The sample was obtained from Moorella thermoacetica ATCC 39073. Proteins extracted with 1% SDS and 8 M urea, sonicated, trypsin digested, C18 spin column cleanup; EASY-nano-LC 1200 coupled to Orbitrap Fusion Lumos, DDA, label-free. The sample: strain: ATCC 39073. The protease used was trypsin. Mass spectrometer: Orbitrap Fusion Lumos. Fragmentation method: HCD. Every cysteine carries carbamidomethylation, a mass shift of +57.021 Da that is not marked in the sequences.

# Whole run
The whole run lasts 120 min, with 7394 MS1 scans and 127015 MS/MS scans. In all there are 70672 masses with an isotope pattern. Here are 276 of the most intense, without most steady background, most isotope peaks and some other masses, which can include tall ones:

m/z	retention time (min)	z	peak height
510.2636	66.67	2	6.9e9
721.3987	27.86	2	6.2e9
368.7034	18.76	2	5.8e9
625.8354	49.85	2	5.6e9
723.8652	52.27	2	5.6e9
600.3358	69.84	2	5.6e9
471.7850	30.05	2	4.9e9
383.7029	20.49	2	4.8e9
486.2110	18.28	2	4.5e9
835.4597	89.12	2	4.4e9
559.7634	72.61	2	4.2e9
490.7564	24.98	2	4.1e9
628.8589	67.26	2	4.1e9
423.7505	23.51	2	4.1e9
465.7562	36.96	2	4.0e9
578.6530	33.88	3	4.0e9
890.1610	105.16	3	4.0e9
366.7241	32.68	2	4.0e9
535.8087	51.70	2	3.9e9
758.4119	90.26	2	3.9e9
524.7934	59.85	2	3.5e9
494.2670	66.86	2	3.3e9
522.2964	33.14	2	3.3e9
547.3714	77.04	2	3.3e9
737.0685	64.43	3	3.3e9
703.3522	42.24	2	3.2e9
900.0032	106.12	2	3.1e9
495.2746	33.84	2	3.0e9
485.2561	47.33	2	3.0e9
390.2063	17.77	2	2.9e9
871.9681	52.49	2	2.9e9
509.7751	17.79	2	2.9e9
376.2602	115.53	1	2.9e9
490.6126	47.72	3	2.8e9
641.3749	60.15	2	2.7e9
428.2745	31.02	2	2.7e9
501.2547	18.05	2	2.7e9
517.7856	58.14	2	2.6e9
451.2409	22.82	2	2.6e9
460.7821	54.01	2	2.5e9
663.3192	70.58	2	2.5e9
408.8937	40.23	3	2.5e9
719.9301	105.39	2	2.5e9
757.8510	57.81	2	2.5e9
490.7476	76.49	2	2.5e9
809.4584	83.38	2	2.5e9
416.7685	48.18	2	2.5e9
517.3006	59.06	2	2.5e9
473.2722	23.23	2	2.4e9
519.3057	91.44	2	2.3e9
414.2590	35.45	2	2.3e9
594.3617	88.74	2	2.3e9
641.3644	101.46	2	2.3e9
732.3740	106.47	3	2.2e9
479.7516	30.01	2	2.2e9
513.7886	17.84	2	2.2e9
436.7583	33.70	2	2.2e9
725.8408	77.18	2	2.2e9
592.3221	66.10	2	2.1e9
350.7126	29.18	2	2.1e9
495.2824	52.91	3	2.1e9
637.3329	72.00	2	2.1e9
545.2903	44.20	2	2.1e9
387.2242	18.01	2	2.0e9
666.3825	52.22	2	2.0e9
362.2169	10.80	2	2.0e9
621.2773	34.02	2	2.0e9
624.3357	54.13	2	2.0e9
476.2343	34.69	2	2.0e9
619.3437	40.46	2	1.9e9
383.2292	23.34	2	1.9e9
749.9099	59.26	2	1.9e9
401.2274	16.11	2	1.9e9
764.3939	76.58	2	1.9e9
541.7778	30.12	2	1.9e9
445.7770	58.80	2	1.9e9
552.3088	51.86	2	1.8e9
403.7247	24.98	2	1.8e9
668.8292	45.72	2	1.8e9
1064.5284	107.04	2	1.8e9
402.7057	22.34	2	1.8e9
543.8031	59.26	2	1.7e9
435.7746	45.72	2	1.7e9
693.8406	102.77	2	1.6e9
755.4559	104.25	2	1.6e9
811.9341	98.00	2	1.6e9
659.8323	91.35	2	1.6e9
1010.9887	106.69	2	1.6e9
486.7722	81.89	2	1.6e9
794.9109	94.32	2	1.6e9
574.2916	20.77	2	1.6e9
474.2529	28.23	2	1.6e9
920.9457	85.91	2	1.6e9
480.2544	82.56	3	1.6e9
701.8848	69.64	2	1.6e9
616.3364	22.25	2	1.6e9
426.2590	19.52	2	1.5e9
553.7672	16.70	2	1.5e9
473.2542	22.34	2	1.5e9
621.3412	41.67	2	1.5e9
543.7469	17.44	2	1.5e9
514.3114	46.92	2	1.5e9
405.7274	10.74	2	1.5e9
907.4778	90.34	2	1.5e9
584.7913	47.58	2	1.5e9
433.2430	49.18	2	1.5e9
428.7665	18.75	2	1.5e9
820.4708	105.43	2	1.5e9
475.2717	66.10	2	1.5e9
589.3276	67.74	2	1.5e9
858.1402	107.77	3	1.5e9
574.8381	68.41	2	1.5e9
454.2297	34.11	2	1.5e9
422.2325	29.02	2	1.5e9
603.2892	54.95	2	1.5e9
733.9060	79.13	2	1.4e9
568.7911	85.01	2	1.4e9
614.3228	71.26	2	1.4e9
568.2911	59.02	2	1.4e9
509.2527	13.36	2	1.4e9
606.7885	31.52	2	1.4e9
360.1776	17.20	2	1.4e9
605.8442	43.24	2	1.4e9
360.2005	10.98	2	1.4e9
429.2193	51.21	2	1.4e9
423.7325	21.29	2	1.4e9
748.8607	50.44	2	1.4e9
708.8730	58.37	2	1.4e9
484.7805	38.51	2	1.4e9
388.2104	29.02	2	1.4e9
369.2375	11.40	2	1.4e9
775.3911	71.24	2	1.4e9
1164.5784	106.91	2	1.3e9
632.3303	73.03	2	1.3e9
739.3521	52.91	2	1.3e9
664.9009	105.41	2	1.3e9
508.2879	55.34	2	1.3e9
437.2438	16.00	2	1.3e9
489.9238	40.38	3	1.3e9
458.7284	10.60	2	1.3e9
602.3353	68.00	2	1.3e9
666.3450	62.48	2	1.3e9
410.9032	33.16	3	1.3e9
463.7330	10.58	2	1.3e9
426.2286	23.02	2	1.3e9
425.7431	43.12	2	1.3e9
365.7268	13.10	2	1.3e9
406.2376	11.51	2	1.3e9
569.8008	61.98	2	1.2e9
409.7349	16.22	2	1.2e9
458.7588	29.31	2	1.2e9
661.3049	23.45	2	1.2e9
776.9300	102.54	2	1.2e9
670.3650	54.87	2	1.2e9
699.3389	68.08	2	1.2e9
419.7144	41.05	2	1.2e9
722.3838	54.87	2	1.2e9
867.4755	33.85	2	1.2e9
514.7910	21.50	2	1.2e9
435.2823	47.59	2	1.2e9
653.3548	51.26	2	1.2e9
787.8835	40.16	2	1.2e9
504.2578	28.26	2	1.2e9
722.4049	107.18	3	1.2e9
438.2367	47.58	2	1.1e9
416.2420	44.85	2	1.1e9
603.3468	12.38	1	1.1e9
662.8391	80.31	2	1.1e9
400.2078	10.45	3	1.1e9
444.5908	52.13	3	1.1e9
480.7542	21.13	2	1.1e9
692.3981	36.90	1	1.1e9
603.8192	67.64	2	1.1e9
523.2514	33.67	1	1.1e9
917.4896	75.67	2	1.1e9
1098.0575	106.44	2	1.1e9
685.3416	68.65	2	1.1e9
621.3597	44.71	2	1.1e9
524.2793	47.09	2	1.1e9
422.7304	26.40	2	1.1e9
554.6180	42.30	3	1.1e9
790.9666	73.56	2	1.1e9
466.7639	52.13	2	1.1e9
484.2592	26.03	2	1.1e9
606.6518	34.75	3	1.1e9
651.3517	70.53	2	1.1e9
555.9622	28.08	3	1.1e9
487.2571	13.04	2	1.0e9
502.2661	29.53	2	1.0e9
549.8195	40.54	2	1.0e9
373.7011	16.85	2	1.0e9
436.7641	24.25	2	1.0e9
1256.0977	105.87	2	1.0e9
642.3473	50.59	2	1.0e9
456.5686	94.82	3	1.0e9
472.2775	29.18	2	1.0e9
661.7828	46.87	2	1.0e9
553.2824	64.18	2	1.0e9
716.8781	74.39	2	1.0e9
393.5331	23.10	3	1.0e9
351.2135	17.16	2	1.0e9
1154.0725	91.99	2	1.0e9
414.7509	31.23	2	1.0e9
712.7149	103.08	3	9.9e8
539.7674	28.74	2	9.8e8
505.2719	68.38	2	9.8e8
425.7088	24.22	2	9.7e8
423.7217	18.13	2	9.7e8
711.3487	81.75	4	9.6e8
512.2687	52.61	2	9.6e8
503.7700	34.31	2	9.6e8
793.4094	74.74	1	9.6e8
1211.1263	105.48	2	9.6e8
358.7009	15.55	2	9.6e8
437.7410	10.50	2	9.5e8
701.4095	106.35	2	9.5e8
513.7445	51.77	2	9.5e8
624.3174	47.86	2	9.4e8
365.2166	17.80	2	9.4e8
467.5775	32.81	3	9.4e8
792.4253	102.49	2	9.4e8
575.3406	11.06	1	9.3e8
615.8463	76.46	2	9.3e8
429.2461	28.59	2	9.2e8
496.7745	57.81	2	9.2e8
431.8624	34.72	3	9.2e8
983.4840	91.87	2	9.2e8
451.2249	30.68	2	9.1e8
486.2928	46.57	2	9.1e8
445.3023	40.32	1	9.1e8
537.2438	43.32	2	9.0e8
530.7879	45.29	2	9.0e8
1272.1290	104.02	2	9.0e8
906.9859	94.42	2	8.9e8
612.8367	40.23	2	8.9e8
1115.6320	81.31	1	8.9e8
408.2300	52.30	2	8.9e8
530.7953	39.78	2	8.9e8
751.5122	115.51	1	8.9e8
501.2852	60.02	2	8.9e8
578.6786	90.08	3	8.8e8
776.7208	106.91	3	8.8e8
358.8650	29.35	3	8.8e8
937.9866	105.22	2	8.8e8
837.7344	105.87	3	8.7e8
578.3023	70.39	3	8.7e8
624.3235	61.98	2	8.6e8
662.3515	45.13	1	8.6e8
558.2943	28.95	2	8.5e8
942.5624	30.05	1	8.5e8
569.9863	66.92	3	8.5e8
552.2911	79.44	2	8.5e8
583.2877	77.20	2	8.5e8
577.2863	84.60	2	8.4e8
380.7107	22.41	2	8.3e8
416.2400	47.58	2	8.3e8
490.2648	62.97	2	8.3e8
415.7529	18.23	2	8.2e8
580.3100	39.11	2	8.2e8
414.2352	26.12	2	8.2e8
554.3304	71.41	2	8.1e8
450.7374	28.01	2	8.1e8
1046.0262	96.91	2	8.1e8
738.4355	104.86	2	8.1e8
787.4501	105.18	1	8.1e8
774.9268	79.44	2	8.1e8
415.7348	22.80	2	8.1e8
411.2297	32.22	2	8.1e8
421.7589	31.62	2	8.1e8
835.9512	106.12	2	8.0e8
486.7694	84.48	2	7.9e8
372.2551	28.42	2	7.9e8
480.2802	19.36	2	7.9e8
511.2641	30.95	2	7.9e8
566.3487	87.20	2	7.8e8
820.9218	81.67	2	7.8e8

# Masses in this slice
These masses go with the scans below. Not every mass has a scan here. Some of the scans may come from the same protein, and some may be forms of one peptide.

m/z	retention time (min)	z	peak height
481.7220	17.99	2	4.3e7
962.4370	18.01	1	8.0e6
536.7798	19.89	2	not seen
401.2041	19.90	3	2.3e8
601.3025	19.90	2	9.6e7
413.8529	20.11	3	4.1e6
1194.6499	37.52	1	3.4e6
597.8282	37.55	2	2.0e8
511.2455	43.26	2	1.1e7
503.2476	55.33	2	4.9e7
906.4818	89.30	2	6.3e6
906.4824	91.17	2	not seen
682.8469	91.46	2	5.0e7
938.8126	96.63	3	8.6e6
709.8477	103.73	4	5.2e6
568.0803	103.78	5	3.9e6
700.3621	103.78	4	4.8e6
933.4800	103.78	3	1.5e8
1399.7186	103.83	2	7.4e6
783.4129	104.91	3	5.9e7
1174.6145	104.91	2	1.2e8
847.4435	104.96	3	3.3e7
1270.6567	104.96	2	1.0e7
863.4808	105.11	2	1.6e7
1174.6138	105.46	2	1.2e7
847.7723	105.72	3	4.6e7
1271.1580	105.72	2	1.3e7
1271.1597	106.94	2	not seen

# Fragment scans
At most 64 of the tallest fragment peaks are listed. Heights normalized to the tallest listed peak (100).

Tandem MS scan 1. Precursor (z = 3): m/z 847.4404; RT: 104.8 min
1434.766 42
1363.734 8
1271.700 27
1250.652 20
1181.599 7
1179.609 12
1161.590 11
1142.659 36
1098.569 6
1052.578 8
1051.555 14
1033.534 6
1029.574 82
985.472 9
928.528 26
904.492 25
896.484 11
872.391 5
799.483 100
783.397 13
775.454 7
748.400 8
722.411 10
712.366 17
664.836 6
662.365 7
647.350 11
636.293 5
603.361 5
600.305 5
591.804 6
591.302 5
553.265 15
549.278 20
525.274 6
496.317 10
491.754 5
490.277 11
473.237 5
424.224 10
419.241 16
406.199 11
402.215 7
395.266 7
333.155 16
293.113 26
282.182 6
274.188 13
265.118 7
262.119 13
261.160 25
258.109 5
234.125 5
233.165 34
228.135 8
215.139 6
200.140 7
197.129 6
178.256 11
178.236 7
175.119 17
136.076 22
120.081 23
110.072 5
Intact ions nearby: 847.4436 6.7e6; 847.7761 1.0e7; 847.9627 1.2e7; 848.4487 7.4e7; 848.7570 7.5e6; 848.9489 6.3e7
Ion assignments:
110.072 immonium H
120.081 immonium F
175.119 y1+
234.125 b4-H2O++
274.188 y2+
591.302 b11-H2O++
591.804 b11-NH3++
600.305 b11++
662.365 y13-H2O++
664.836 b12-H2O++
712.366 y6+
783.397 y7+
872.391 b8+
896.484 y8+
985.472 b9+
1052.578 y10+
1098.569 b10+
1181.599 b11-H2O+
Candidate: HFTVESNGLLTFAAGVLAPEPDVR
Probability: 90%
From: glucose-6-phosphate isomerase (Moth_0508, Q2RL51)

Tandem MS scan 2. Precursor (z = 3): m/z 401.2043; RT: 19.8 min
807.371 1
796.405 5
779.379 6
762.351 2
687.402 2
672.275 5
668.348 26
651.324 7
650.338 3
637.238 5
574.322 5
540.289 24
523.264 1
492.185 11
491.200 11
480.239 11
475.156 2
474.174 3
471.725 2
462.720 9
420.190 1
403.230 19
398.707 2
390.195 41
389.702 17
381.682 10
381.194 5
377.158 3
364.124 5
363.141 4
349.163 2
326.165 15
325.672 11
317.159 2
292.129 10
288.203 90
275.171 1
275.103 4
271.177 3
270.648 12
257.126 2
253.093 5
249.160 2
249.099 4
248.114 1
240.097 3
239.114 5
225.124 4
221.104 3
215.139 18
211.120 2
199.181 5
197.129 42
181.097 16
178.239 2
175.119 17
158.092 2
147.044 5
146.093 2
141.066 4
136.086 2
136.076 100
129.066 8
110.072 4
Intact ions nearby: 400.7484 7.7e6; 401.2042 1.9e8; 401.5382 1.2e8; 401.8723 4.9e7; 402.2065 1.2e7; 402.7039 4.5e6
Ion assignments:
110.072 immonium H
136.076 immonium Y
158.092 y1-NH3+
175.119 y1+
215.139 a2+
225.124 b2-H2O+
253.093 HD internal
257.126 QQ internal
270.648 y4++
271.177 y2-NH3+
288.203 y2+
292.129 YQ internal
325.672 y5-H2O++
326.165 y5-NH3++
389.702 y6-H2O++
390.195 y6-NH3++
398.707 y6++
403.230 y3+
420.190 YQQ internal
471.725 y7-NH3++
480.239 y7++
523.264 y4-NH3+
540.289 y4+
650.338 y5-H2O+
651.324 y5-NH3+
668.348 y5+
779.379 y6-NH3+
796.405 y6+
Candidate: ELYQQHDIR
Probability: 99%
From: glucose-6-phosphate isomerase (Moth_0508, Q2RL51)

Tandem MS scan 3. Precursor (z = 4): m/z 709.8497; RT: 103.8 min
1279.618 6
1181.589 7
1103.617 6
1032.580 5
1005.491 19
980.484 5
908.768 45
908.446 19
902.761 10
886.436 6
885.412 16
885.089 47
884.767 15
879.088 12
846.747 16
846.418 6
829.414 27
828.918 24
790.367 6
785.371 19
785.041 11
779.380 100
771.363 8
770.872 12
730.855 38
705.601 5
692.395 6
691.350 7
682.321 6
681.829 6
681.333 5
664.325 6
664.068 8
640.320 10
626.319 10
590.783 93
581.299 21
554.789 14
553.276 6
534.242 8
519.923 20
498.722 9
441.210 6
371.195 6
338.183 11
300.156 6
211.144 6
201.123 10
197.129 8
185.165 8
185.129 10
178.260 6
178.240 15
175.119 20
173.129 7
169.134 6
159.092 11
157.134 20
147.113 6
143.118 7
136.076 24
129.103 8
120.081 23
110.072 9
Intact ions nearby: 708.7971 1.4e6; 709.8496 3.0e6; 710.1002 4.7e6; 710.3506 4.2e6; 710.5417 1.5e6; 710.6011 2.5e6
Ion assignments:
136.076 immonium Y
157.134 a2+
169.134 PV-CO internal
175.119 y1+
185.129 b2+
197.129 PV internal
211.144 LP internal
300.156 b3+
338.183 y2+
371.195 b4+
519.923 y12+++
553.276 PPSDR internal
581.299 y8++
682.321 y10++
705.601 parent-NH3++++
730.855 y11++
770.872 y12-NH3++
779.380 y12++
785.041 y19+++
785.371 y19+++ isotope
828.918 y13++
829.414 y13++ isotope
846.418 y21+++
846.747 y21+++ isotope
884.767 y22+++
908.446 y6+
1005.491 y7+
1279.618 b12+
Candidate: LADALPVLYADVPPSDRPLYYMYR, carrying a calcium ion in place of two protons (+37.947 Da) at an undetermined site
Probability: 90%
From: glucose-6-phosphate isomerase (Moth_0508, Q2RL51)

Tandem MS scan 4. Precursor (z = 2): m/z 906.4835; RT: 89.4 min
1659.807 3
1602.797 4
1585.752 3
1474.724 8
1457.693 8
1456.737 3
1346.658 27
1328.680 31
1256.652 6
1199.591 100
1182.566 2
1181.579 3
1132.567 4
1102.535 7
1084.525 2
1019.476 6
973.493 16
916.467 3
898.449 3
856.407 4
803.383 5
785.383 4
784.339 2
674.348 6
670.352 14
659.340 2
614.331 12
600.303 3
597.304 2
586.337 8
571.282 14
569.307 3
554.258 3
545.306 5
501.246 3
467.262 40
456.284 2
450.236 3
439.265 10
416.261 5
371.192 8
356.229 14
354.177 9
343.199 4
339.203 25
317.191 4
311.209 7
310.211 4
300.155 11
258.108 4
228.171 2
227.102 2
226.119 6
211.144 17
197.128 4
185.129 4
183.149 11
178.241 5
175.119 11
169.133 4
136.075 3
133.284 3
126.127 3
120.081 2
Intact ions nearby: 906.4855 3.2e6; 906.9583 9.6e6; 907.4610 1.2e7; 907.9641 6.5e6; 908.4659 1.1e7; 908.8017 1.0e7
Against scan 3, this peptide measures about 1024.42 Da lighter. Shared peaks include that scan's b2+, b3+, b4+ and y1+.
Ion assignments:
136.075 immonium Y
175.119 y1+
185.129 b2+
258.108 ADA internal
300.155 b3+
310.211 LPV internal
343.199 a4+
371.192 b4+
501.246 y9-H2O++
554.258 y5-NH3+
571.282 y5+
659.340 PVLYAD internal
670.352 y6+
785.383 y7+
856.407 y8+
1019.476 y9+
1132.567 y10+
1328.680 y12+
Candidate: LADALPVLYADVPPSDR
Probability: 99%
From: glucose-6-phosphate isomerase (Moth_0508, Q2RL51)

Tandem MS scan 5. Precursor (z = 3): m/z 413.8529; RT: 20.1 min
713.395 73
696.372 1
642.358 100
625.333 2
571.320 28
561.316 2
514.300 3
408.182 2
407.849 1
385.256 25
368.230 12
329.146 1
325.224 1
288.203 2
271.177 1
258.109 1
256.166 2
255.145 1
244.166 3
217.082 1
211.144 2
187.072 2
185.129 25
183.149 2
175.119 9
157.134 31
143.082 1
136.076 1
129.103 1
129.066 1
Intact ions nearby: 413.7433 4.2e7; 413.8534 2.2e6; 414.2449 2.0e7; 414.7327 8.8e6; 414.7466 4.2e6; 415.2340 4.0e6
Ion assignments:
136.076 immonium Y
175.119 y1+
271.177 y2-NH3+
288.203 y2+
407.849 parent-H2O+++
408.182 parent-NH3+++
Candidate: ELYQQHDIR and a calcium ion in place of two protons (+37.947 Da), position not fixed by the fragments
Probability: 30%
Alternatives: none of these [70%]
From: glucose-6-phosphate isomerase (Moth_0508, Q2RL51), if the peptide is right

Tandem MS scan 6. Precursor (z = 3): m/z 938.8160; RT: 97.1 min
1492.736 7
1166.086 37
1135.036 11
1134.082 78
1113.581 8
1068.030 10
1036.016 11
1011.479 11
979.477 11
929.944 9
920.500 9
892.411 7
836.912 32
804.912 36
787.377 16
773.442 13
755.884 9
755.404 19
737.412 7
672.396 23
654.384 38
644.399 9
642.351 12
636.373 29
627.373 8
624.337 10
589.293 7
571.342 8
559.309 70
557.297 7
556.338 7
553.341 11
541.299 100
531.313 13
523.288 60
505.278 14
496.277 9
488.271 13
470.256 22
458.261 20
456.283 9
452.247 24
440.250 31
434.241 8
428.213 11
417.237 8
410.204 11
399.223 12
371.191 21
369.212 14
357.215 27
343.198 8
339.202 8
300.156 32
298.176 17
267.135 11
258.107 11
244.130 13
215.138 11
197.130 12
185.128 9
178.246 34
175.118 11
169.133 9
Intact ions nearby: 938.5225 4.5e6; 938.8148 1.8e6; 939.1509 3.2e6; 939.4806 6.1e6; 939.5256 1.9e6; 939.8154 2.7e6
Relative to scan 3, this peptide measures about 21.94 Da lighter. Recurring here: that scan's b2+, b3+, b4+ and y1+.
Ion assignments:
175.118 y1+
185.128 b2+
300.156 b3+
343.198 a4+
371.191 b4+
557.297 y8-CH4SO++
589.293 y8++
787.377 y12++
804.912 y13-CH4SO++
836.912 y13++
929.944 y15++
979.477 y16-CH4SO++
1011.479 y16++
1036.016 y17-CH4SO++
1068.030 y17++
1113.581 y8-CH4SO+
1134.082 y19-CH4SO++
1166.086 y19++
Candidate: LADALPVLYADVPPSDRPLYYM(+15.99)YR
Probability: 90%
From: glucose-6-phosphate isomerase (Moth_0508, Q2RL51)

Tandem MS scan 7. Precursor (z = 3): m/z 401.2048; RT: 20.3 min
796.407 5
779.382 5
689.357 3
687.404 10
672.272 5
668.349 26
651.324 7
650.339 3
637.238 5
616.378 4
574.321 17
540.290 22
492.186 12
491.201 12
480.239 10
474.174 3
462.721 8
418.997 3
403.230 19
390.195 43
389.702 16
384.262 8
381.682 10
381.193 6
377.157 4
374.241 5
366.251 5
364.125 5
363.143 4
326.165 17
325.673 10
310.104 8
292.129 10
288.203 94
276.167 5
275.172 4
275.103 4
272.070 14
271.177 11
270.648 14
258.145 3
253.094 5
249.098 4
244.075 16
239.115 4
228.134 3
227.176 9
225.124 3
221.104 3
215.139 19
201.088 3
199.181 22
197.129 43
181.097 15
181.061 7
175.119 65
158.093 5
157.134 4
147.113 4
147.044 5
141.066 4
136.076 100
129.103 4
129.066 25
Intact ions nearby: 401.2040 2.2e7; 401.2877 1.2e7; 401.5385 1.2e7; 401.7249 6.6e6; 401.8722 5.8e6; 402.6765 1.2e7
Same precursor as scan 2 and at about the same time. The peaks in common include that scan's y1+, y2+, y3+, y4+, y4++, y5+, y6+ and y7++.
Ion assignments:
136.076 immonium Y
158.093 y1-NH3+
175.119 y1+
215.139 a2+
225.124 b2-H2O+
253.094 HD internal
270.648 y4++
271.177 y2-NH3+
288.203 y2+
292.129 YQ internal
325.673 y5-H2O++
326.165 y5-NH3++
389.702 y6-H2O++
390.195 y6-NH3++
403.230 y3+
480.239 y7++
540.290 y4+
650.339 y5-H2O+
651.324 y5-NH3+
668.349 y5+
779.382 y6-NH3+
796.407 y6+
Candidate: ELYQQHDIR
Probability: 99%
From: glucose-6-phosphate isomerase (Moth_0508, Q2RL51)

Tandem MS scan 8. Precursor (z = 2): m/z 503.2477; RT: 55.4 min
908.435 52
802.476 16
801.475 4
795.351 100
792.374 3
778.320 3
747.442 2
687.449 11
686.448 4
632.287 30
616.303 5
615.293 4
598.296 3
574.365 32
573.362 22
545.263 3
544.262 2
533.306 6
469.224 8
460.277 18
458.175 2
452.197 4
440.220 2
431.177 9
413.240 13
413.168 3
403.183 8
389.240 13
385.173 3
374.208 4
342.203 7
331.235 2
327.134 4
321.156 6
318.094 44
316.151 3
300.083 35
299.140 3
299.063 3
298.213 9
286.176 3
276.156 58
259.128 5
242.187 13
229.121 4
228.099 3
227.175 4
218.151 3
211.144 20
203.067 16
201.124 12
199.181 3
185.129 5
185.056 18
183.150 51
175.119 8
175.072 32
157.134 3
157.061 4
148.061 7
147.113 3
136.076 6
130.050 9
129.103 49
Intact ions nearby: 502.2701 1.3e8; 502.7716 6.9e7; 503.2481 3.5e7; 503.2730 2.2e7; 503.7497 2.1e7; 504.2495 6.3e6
Ion assignments:
136.076 immonium Y
175.119 y1+
183.150 a2+
211.144 b2+
321.156 y2-NH3+
374.208 b3+
440.220 LYY internal
452.197 y3-NH3+
458.175 YYM internal
469.224 y3+
632.287 y4+
778.320 y5-NH3+
795.351 y5+
908.435 y6+
Candidate: PLYYMYR
Probability: 98%
From: glucose-6-phosphate isomerase (Moth_0508, Q2RL51)

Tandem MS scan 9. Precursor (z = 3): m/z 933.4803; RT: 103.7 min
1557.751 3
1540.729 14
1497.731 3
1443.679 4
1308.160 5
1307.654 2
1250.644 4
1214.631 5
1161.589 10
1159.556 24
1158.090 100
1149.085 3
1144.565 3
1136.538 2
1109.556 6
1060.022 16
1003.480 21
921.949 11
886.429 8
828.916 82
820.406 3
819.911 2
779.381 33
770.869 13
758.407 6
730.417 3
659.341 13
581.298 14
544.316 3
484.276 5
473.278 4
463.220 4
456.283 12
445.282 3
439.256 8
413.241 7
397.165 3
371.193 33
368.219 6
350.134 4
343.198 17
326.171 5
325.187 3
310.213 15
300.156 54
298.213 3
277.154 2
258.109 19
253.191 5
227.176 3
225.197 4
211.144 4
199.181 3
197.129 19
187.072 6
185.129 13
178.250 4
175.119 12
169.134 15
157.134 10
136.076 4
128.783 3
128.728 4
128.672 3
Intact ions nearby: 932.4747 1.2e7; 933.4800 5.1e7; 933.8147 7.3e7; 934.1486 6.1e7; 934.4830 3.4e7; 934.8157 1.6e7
Relative to scan 6, the neutral mass is about 16.01 Da lighter. The peaks in common include scan 6's b2+, b3+, b4+ and y1+. Moved by the same mass, divided by the ion's charge: scan 6's y8++ to 581.298, y12++ to 779.381, y13++ to 828.916, y15++ to 921.949, y16++ to 1003.480.
Ion assignments:
136.076 immonium Y
157.134 a2+
169.134 PV-CO internal
175.119 y1+
185.129 b2+
187.072 AD internal
197.129 PV internal
211.144 LP internal
258.109 ADA internal
277.154 LY internal
300.156 b3+
310.213 LPV internal
343.198 a4+
350.134 YAD internal
371.193 b4+
456.283 a5+
463.220 LYAD internal
473.278 PVLY internal
484.276 b5+
544.316 PVLYA internal
581.298 y8++
659.341 PVLYAD internal
770.869 y12-NH3++
779.381 y12++
819.911 y13-H2O++
820.406 y13-NH3++
828.916 y13++
886.429 y14++
921.949 y15++
1003.480 y16++
1060.022 y17++
1109.556 y18++
1144.565 y8-NH3+
1149.085 y19-H2O++
1158.090 y19++
1161.589 y8+
1214.631 y20++
1307.654 y22++
1308.160 y22++ isotope
1443.679 y11-NH3+
1540.729 y12-NH3+
1557.751 y12+
Candidate: LADALPVLYADVPPSDRPLYYMYR
Probability: 99%
From: glucose-6-phosphate isomerase (Moth_0508, Q2RL51)

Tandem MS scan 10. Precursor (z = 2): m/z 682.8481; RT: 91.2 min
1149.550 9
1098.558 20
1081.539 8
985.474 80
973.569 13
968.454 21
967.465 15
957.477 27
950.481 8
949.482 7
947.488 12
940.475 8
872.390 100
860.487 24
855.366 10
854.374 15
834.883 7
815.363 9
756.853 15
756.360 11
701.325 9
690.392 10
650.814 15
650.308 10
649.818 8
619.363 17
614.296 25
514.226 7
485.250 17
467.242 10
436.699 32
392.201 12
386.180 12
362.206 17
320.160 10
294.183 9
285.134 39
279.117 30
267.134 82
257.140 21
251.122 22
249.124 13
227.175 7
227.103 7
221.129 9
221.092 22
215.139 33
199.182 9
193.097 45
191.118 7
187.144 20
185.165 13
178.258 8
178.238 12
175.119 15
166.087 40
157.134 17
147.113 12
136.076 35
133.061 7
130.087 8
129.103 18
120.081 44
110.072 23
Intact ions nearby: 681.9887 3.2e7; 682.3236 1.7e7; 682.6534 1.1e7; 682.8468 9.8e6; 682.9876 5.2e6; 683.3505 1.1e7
Compared with scan 1, this peptide measures about 1175.62 Da lighter. The peaks in common include that scan's b8+, b9+ and b10+.
Ion assignments:
110.072 immonium H
120.081 immonium F
166.087 y1+
187.144 LT-CO internal
199.182 LL-CO internal
215.139 LT internal
227.175 LL internal
249.124 y2-H2O+
257.140 a2+
267.134 y2+
285.134 b2+
362.206 y3-H2O+
386.180 b3+
436.699 b8++
467.242 b4-H2O+
485.250 b4+
614.296 b5+
701.325 b6+
815.363 b7+
854.374 b8-H2O+
855.366 b8-NH3+
872.390 b8+
957.477 a9+
967.465 b9-H2O+
968.454 b9-NH3+
985.474 b9+
1081.539 b10-NH3+
1098.558 b10+
Candidate: HFTVESNGLLTF
Probability: 99%
From: glucose-6-phosphate isomerase (Moth_0508, Q2RL51)

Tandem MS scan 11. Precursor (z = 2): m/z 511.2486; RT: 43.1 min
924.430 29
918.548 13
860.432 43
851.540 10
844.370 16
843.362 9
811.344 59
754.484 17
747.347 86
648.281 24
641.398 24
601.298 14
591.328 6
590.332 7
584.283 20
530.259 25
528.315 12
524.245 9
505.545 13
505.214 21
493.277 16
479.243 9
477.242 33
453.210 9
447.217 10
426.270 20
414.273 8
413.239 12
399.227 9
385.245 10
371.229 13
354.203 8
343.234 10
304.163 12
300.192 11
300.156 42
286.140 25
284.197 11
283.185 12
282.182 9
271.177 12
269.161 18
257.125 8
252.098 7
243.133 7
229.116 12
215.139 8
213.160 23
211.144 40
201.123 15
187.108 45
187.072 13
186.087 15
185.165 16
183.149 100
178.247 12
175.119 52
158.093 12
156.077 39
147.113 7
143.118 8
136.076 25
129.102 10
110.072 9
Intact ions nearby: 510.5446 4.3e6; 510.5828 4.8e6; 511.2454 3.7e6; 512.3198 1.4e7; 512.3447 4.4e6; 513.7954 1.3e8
Compared with scan 8, the neutral mass is about 16.00 Da heavier. Shared peaks include scan 8's b2+ and y1+. Shifted by that mass: that scan's y4+ to 648.281, y5+ to 811.344, y6+ to 924.430.
Ion assignments:
136.076 immonium Y
158.093 y1-NH3+
175.119 y1+
183.149 a2+
211.144 b2+
479.243 parent-CH4SO++
584.283 y4-CH4SO+
648.281 y4+
747.347 y5-CH4SO+
811.344 y5+
860.432 y6-CH4SO+
924.430 y6+
Candidate: PLYYM(+15.99)YR
Probability: 90%
From: glucose-6-phosphate isomerase (Moth_0508, Q2RL51)

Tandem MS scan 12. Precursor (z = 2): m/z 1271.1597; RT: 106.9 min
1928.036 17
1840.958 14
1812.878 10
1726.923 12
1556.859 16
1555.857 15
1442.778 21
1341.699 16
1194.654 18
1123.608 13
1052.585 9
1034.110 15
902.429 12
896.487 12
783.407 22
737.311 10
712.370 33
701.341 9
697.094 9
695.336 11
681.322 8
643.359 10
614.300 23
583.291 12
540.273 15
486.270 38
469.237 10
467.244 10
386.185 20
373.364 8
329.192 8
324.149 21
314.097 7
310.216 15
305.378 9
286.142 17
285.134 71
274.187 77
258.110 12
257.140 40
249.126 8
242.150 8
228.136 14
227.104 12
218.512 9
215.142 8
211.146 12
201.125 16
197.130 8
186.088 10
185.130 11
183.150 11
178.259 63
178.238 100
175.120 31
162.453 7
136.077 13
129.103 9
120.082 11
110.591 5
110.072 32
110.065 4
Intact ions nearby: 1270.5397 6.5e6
Relative to scan 1, the neutral mass is about 1.01 Da heavier. Recurring here: scan 1's y1+, y2+, y6+, y7+, y8+ and y10+.
Ion assignments:
110.072 immonium H
120.082 immonium F
175.120 y1+
185.130 LA internal
197.130 LT-H2O internal
201.125 TV internal
215.142 LT internal
227.104 PE internal
228.136 AGV internal
249.126 FT internal
257.140 a2+
274.187 y2+
285.134 b2+
286.142 N(+0.98)GL internal
386.185 b3+
467.244 b4-H2O+
469.237 y4-NH3+
486.270 y4+
614.300 b5+
695.336 y6-NH3+
701.341 b13-NH3++
712.370 y6+
783.407 y7+
896.487 y8+
1052.585 y10+
1123.608 y11+
1194.654 y12+
1341.699 y13+
1442.778 y14+
1555.857 y15+
1556.859 y15+ isotope
1840.958 y18+
1928.036 y19+
Candidate: HFTVESN(+0.98)GLLTFAAGVLAPEPDVR
Probability: 65%
Alternatives: HFTVESNGLLTFAAGVLAPEPDVR selected as M+1 [20%]
From: glucose-6-phosphate isomerase (Moth_0508, Q2RL51)

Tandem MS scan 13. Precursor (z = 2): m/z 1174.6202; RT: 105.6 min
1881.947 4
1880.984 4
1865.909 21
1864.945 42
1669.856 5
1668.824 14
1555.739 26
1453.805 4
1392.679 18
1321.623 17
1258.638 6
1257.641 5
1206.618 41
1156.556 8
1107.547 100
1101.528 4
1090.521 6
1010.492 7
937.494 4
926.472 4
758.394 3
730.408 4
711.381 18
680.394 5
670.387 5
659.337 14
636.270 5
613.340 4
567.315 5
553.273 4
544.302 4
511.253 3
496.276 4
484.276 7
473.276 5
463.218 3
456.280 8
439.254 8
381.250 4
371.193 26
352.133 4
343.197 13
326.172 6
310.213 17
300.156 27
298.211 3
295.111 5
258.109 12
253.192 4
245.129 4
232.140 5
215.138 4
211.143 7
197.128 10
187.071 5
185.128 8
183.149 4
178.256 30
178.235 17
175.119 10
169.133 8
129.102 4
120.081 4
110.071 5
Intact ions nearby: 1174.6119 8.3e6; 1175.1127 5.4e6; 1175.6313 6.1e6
Against scan 9, this peptide measures about 450.19 Da lighter. The peaks in common include that scan's b2+, b3+, b4+ and b5+. Moved by the same mass: scan 9's y8+ to 711.381 (y5+ here), y12+ to 1107.547 (y9+ here).
Ion assignments:
169.133 PV-CO internal
183.149 LP-CO internal
185.128 b2+
187.071 AD internal
197.128 PV internal
211.143 LP internal
258.109 ADA internal
300.156 b3+
310.213 LPV internal
343.197 a4+
371.193 b4+
381.250 ALPV internal
456.280 a5+
463.218 LYAD internal
473.276 PVLY internal
484.276 b5+
553.273 PPSDR internal
659.337 PVLYAD internal
680.394 b7+
711.381 y5+
937.494 b18-NH3++
1010.492 y8+
1090.521 y9-NH3+
1107.547 y9+
1206.618 y10+
1392.679 y12+
1555.739 y13+
1668.824 y14+
1864.945 y16+
Candidate: LADALPVLYADVPPSDRPLYY
Probability: 99%
From: glucose-6-phosphate isomerase (Moth_0508, Q2RL51)

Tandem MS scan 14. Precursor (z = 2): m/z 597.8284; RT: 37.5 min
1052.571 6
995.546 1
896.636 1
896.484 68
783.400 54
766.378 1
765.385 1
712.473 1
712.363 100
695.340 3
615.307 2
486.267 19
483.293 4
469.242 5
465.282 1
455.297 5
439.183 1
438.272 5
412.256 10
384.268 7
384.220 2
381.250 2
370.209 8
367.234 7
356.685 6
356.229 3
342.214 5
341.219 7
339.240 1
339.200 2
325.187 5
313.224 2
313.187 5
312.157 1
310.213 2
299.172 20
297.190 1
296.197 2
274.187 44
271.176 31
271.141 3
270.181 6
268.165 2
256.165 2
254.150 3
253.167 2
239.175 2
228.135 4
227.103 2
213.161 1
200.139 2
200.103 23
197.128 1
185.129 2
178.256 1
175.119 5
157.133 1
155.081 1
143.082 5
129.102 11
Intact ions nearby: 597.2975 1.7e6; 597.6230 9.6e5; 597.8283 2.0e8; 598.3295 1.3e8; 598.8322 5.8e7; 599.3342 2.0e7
Compared with scan 1, this peptide measures about 1345.66 Da lighter. The peaks in common include scan 1's y1+, y2+, y6+, y7+, y8+ and y10+.
Ion assignments:
143.082 b2+
157.133 LA-CO internal
175.119 y1+
185.129 LA internal
200.103 b3+
213.161 VL internal
227.103 PE internal
228.135 AGV internal
270.181 GVL internal
271.176 a4+
274.187 y2+
299.172 b4+
312.157 PDV internal
341.219 AGVL internal
356.685 y6++
381.250 VLAP internal
412.256 b5+
439.183 PEPD internal
455.297 a6+
465.282 b6-H2O+
469.242 y4-NH3+
483.293 b6+
486.267 y4+
615.307 y5+
695.340 y6-NH3+
712.363 y6+
765.385 y7-H2O+
766.378 y7-NH3+
783.400 y7+
896.484 y8+
995.546 y9+
1052.571 y10+
Candidate: AAGVLAPEPDVR
Probability: 99%
From: glucose-6-phosphate isomerase (Moth_0508, Q2RL51)

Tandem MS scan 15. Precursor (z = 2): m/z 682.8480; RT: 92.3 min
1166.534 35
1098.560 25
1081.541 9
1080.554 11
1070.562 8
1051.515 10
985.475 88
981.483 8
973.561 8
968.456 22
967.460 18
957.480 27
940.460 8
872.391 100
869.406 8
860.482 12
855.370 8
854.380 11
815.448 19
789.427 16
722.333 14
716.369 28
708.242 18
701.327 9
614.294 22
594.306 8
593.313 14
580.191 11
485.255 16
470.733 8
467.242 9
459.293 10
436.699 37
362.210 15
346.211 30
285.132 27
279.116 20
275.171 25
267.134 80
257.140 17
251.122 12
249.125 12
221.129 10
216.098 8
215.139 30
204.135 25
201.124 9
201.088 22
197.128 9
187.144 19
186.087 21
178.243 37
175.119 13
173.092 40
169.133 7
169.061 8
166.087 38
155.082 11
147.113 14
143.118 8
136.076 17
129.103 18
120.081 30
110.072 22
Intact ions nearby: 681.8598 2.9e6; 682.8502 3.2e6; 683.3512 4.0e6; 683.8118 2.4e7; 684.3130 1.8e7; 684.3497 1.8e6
Same precursor as scan 10. The peaks in common include scan 10's b5+, b6+, b8+, b8++, b9+, b10+, y1+ and y2+.
Ion assignments:
110.072 immonium H
120.081 immonium F
166.087 y1+
187.144 LT-CO internal
197.128 LT-H2O internal
201.124 TV internal
215.139 LT internal
249.125 y2-H2O+
257.140 a2+
267.134 y2+
285.132 b2+
362.210 y3-H2O+
436.699 b8++
467.242 b4-H2O+
485.255 b4+
614.294 b5+
701.327 b6+
854.380 b8-H2O+
855.370 b8-NH3+
872.391 b8+
957.480 a9+
967.460 b9-H2O+
968.456 b9-NH3+
985.475 b9+
1070.562 a10+
1080.554 y10+
1081.541 b10-NH3+
1098.560 b10+
Candidate: HFTVESNGLLTF
Probability: 99%
From: glucose-6-phosphate isomerase (Moth_0508, Q2RL51)

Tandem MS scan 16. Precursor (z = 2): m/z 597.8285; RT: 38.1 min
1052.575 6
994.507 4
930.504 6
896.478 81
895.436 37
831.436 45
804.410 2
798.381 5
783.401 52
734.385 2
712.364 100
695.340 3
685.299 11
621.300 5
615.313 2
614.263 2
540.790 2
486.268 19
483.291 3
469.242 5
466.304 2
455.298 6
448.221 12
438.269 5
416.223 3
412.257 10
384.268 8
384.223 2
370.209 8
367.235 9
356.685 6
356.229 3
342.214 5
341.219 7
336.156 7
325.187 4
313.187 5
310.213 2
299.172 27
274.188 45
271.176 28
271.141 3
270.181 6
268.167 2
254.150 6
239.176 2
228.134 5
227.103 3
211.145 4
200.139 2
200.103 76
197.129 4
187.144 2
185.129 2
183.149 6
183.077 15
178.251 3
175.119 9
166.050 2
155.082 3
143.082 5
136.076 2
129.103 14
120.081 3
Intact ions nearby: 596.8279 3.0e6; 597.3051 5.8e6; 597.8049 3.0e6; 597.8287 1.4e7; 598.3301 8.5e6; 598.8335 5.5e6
Same precursor as scan 14. Shared peaks include scan 14's y2+, y4+, y5+, y6+, y6++, y7+, y8+ and y10+.
Ion assignments:
143.082 b2+
175.119 y1+
185.129 LA internal
200.103 b3+
227.103 PE internal
228.134 AGV internal
270.181 GVL internal
271.176 a4+
274.188 y2+
299.172 b4+
341.219 AGVL internal
356.685 y6++
412.257 b5+
455.298 a6+
469.242 y4-NH3+
483.291 b6+
486.268 y4+
615.313 y5+
695.340 y6-NH3+
712.364 y6+
783.401 y7+
896.478 y8+
1052.575 y10+
Candidate: AAGVLAPEPDVR
Probability: 99%
From: glucose-6-phosphate isomerase (Moth_0508, Q2RL51)

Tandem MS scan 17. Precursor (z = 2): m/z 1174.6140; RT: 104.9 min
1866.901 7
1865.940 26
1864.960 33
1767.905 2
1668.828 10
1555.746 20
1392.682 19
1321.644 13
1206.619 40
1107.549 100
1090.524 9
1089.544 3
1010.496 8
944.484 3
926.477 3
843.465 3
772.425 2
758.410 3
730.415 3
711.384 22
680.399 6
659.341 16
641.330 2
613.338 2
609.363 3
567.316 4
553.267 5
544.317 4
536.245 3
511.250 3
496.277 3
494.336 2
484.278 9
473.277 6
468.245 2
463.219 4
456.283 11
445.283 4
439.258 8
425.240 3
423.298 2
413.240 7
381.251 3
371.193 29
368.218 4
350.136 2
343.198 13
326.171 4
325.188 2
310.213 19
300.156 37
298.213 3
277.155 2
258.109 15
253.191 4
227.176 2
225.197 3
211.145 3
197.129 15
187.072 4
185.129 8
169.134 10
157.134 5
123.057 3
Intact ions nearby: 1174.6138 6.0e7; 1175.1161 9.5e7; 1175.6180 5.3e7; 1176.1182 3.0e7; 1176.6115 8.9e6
The same precursor as scan 13. Shared peaks include that scan's y5+, y8+, y9+, y10+, y12+, y13+, y14+ and y16+.
Ion assignments:
157.134 a2+
169.134 PV-CO internal
185.129 b2+
187.072 AD internal
197.129 PV internal
211.145 LP internal
258.109 ADA internal
277.155 LY internal
300.156 b3+
310.213 LPV internal
343.198 a4+
350.136 YAD internal
371.193 b4+
381.251 ALPV internal
423.298 LPVL internal
456.283 a5+
463.219 LYAD internal
473.277 PVLY internal
484.278 b5+
544.317 PVLYA internal
659.341 PVLYAD internal
680.399 b7+
711.384 y5+
1010.496 y8+
1089.544 y9-H2O+
1090.524 y9-NH3+
1107.549 y9+
1206.619 y10+
1321.644 y11+
1392.682 y12+
1555.746 y13+
1668.828 y14+
1767.905 y15+
1864.960 y16+
Candidate: LADALPVLYADVPPSDRPLYY
Probability: 99%
From: glucose-6-phosphate isomerase (Moth_0508, Q2RL51)

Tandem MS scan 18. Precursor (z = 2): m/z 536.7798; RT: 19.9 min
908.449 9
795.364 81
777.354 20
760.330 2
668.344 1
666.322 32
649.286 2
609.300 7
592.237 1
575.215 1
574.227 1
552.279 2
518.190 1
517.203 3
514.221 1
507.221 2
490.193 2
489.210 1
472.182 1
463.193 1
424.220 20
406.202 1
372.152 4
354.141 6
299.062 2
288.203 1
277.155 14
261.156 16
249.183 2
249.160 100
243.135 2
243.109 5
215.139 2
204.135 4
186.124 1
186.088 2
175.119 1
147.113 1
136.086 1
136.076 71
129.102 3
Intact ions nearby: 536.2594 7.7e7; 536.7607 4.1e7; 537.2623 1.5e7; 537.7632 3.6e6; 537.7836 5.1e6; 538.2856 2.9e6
Ion assignments: no ion series assigned
Candidate: unknown

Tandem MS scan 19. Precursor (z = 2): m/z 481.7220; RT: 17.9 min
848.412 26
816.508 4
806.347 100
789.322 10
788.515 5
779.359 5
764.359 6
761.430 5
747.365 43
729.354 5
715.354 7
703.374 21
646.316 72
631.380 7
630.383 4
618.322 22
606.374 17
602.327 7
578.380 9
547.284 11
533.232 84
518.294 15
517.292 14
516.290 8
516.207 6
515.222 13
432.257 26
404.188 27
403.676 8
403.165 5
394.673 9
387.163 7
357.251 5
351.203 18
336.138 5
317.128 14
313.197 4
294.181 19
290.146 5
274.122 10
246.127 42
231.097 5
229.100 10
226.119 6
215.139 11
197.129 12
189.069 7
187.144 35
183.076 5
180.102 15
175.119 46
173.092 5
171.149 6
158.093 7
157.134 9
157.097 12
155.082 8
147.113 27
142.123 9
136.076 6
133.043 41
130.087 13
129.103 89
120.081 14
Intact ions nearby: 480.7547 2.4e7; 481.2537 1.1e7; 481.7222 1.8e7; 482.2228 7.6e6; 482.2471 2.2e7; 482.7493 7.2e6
Ion assignments:
129.103 a2+
133.043 immonium C(cam)
157.097 b2+
158.093 y1-NH3+
175.119 y1+
246.127 CL-CO internal
274.122 CL internal
290.146 y2+
317.128 b3+
387.163 y3-NH3+
394.673 y6-H2O++
403.165 CLE internal
403.676 y6++
404.188 y3+
515.222 y4-H2O+
516.207 y4-NH3+
533.232 y4+
646.316 y5+
789.322 y6-NH3+
806.347 y6+
Candidate: GVCLENDR
Probability: 99%
From: glucose-6-phosphate isomerase (Moth_0508, Q2RL51)
Probable second peptide in the scan: VGRPPVPLK/2 at m/z 481.81, with y1+ 147.113, b3+ 313.197, y3+ 357.251, b6+ 606.374, b8+ 816.508

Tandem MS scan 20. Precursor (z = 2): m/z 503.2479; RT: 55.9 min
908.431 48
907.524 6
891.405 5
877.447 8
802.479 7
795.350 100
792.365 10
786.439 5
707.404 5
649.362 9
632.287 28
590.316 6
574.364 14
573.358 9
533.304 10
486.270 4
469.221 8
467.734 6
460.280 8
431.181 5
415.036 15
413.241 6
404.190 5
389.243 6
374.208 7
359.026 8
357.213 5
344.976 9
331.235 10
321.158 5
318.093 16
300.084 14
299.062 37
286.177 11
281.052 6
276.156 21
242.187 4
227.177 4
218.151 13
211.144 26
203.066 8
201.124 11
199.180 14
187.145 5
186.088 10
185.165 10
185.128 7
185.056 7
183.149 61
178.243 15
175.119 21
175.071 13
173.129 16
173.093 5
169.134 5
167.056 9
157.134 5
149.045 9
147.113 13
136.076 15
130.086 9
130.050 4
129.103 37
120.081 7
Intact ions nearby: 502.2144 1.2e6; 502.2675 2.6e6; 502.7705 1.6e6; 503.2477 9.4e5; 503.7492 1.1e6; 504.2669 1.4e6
The same precursor as scan 8 and at about the same time. The peaks in common include scan 8's b2+, b3+, y1+, y3+, y4+, y5+ and y6+.
Ion assignments:
136.076 immonium Y
175.119 y1+
183.149 a2+
211.144 b2+
321.158 y2-NH3+
374.208 b3+
469.221 y3+
632.287 y4+
795.350 y5+
891.405 y6-NH3+
908.431 y6+
Candidate: PLYYMYR
Probability: 98%
From: glucose-6-phosphate isomerase (Moth_0508, Q2RL51)

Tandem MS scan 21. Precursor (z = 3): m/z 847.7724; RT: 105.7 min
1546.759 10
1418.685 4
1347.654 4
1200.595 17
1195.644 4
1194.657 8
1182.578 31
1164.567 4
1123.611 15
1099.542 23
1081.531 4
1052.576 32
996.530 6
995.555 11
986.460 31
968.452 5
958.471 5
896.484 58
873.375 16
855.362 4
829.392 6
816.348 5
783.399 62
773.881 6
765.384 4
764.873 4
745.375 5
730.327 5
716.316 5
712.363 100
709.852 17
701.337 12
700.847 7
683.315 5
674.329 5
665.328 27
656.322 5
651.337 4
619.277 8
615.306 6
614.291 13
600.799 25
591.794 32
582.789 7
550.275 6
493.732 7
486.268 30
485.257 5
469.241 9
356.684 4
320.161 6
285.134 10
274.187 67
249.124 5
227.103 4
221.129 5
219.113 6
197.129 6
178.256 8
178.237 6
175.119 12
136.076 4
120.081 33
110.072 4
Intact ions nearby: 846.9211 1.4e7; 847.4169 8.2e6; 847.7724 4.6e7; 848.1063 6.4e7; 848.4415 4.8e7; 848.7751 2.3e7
Relative to scan 1, this peptide measures about 1.00 Da heavier. The peaks in common include that scan's y1+, y2+, y6+, y7+, y8+ and y10+. Shifted by that mass, divided by the ion's charge: scan 1's b8+ to 873.375, b9+ to 986.460, b10+ to 1099.542, b11++ to 600.799.
Ion assignments:
110.072 immonium H
120.081 immonium F
175.119 y1+
219.113 FA internal
221.129 FT-CO internal
227.103 PE internal
249.124 FT internal
274.187 y2+
285.134 b2+
320.161 TFA internal
356.684 y6++
469.241 y4-NH3+
485.257 b4+
486.268 y4+
493.732 b9++
550.275 b10++
591.794 b11-H2O++
600.799 b11++
614.291 b5+
615.306 y5+
665.328 b12-H2O++
674.329 b12++
683.315 b6-H2O+
700.847 b13-H2O++
709.852 b13++
712.363 y6+
745.375 b14++
764.873 b15-H2O++
765.384 y7-H2O+
773.881 b15++
783.399 y7+
816.348 b7+
855.362 b8-H2O+
873.375 b8+
896.484 y8+
968.452 b9-H2O+
986.460 b9+
995.555 y9+
1052.576 y10+
1081.531 b10-H2O+
1099.542 b10+
1123.611 y11+
1182.578 b11-H2O+
1194.657 y12+
1200.595 b11+
1347.654 b12+
1418.685 b13+
1546.759 b15+
Candidate: HFTVESN(+0.98)GLLTFAAGVLAPEPDVR
Probability: 99%
From: glucose-6-phosphate isomerase (Moth_0508, Q2RL51)

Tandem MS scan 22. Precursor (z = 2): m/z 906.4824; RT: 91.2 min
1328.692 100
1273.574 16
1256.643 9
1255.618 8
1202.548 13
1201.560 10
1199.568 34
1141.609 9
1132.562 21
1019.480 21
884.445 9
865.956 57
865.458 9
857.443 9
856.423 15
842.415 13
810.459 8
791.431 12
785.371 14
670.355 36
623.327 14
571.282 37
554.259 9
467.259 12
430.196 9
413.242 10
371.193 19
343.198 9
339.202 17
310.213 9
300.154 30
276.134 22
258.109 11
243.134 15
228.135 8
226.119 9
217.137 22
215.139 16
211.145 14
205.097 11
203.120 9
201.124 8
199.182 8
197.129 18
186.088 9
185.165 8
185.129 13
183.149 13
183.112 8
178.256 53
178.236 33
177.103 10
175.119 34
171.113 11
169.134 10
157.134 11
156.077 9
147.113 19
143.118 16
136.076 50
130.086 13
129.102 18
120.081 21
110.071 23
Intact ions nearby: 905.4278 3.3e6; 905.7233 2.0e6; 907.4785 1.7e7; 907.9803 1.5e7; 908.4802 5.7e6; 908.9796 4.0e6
The same precursor as scan 4, but 2 min later. Recurring here: scan 4's y1+, y5+, y6+, y7+, y8+, y9+, y10+ and y12+.
Ion assignments:
136.076 immonium Y
157.134 a2+
175.119 y1+
185.129 b2+
258.109 ADA internal
300.154 b3+
310.213 LPV internal
343.198 a4+
371.193 b4+
554.259 y5-NH3+
571.282 y5+
670.355 y6+
785.371 y7+
856.423 y8+
1019.480 y9+
1132.562 y10+
1328.692 y12+
Candidate: LADALPVLYADVPPSDR
Probability: 99%
From: glucose-6-phosphate isomerase (Moth_0508, Q2RL51)

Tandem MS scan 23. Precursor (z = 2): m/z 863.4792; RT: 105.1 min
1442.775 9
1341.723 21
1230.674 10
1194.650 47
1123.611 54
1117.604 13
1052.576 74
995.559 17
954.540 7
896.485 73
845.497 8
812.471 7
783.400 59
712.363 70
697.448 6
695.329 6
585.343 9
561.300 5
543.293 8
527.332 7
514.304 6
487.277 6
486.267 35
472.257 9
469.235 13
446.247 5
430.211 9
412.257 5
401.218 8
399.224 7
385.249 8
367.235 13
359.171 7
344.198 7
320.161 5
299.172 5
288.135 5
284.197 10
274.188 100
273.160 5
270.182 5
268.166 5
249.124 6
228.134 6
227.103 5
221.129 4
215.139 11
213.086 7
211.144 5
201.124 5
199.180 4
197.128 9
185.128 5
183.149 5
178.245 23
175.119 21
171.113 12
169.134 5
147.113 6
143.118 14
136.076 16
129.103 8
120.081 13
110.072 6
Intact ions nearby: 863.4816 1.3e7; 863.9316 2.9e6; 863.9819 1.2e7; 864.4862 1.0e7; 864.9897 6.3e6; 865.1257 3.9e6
Compared with scan 16, the neutral mass is about 531.30 Da heavier. Shared peaks include that scan's y1+, y2+, y4+, y6+, y7+, y8+ and y10+.
Ion assignments:
120.081 immonium F
143.118 a2+
171.113 b2+
175.119 y1+
185.128 LA internal
197.128 LT-H2O internal
213.086 PD internal
215.139 LT internal
221.129 TF-CO internal
227.103 PE internal
228.134 AGV internal
249.124 TF internal
270.182 GVL internal
274.188 y2+
284.197 b3+
299.172 AAGV internal
320.161 TFA internal
367.235 b4-H2O+
385.249 b4+
486.267 y4+
514.304 b5-H2O+
585.343 b6-H2O+
712.363 y6+
783.400 y7+
812.471 b9-H2O+
896.485 y8+
995.559 y9+
1052.576 y10+
1123.611 y11+
1194.650 y12+
1341.723 y13+
1442.775 y14+
Candidate: GLLTFAAGVLAPEPDVR
Probability: 99%
From: glucose-6-phosphate isomerase (Moth_0508, Q2RL51)

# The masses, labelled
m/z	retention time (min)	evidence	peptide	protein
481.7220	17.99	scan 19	GVCLENDR	glucose-6-phosphate isomerase (Q2RL51)
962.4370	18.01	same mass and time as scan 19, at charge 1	GVCLENDR	glucose-6-phosphate isomerase (Q2RL51)
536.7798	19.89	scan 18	not assigned	-
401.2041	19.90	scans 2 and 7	ELYQQHDIR	glucose-6-phosphate isomerase (Q2RL51)
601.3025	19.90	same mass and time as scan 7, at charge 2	ELYQQHDIR	glucose-6-phosphate isomerase (Q2RL51)
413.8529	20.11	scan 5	ELYQQHDIR plus a calcium ion in place of two protons (+37.947 Da), site not determined (only a guess)	glucose-6-phosphate isomerase (Q2RL51), if the peptide is right
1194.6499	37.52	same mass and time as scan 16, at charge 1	AAGVLAPEPDVR	glucose-6-phosphate isomerase (Q2RL51)
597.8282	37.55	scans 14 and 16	AAGVLAPEPDVR	glucose-6-phosphate isomerase (Q2RL51)
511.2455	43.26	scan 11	PLYYM(+15.99)YR	glucose-6-phosphate isomerase (Q2RL51)
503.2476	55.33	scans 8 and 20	PLYYMYR	glucose-6-phosphate isomerase (Q2RL51)
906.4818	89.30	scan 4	LADALPVLYADVPPSDR	glucose-6-phosphate isomerase (Q2RL51)
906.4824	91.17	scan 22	LADALPVLYADVPPSDR	glucose-6-phosphate isomerase (Q2RL51)
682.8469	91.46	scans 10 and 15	HFTVESNGLLTF	glucose-6-phosphate isomerase (Q2RL51)
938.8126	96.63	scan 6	LADALPVLYADVPPSDRPLYYM(+15.99)YR	glucose-6-phosphate isomerase (Q2RL51)
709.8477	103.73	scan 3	LADALPVLYADVPPSDRPLYYMYR plus a calcium ion in place of two protons (+37.947 Da), site not determined	glucose-6-phosphate isomerase (Q2RL51)
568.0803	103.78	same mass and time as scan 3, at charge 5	LADALPVLYADVPPSDRPLYYMYR plus a calcium ion in place of two protons (+37.947 Da), site not determined	glucose-6-phosphate isomerase (Q2RL51)
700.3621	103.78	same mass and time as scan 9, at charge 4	LADALPVLYADVPPSDRPLYYMYR	glucose-6-phosphate isomerase (Q2RL51)
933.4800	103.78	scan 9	LADALPVLYADVPPSDRPLYYMYR	glucose-6-phosphate isomerase (Q2RL51)
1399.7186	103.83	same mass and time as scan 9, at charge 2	LADALPVLYADVPPSDRPLYYMYR	glucose-6-phosphate isomerase (Q2RL51)
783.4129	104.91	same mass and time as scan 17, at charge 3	LADALPVLYADVPPSDRPLYY	glucose-6-phosphate isomerase (Q2RL51)
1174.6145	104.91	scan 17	LADALPVLYADVPPSDRPLYY	glucose-6-phosphate isomerase (Q2RL51)
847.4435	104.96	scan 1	HFTVESNGLLTFAAGVLAPEPDVR	glucose-6-phosphate isomerase (Q2RL51)
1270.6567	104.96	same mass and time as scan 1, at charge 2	HFTVESNGLLTFAAGVLAPEPDVR	glucose-6-phosphate isomerase (Q2RL51)
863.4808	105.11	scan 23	GLLTFAAGVLAPEPDVR	glucose-6-phosphate isomerase (Q2RL51)
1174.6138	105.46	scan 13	LADALPVLYADVPPSDRPLYY	glucose-6-phosphate isomerase (Q2RL51)
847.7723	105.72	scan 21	HFTVESN(+0.98)GLLTFAAGVLAPEPDVR	glucose-6-phosphate isomerase (Q2RL51)
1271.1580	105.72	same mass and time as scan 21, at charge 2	HFTVESN(+0.98)GLLTFAAGVLAPEPDVR	glucose-6-phosphate isomerase (Q2RL51)
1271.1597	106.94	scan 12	HFTVESN(+0.98)GLLTFAAGVLAPEPDVR (uncertain)	glucose-6-phosphate isomerase (Q2RL51)

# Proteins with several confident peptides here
- Scans 1, 2, 3, 4, 6, 7, 8, 9, 10, 11, 12, 13, 14, 15, 16, 17, 19, 20, 21, 22 and 23: 10 peptides of glucose-6-phosphate isomerase (Moth_0508, Q2RL51). These scans cover residues 6-29 and 31-71 of its 244 residues. Scan 5 may belong here too.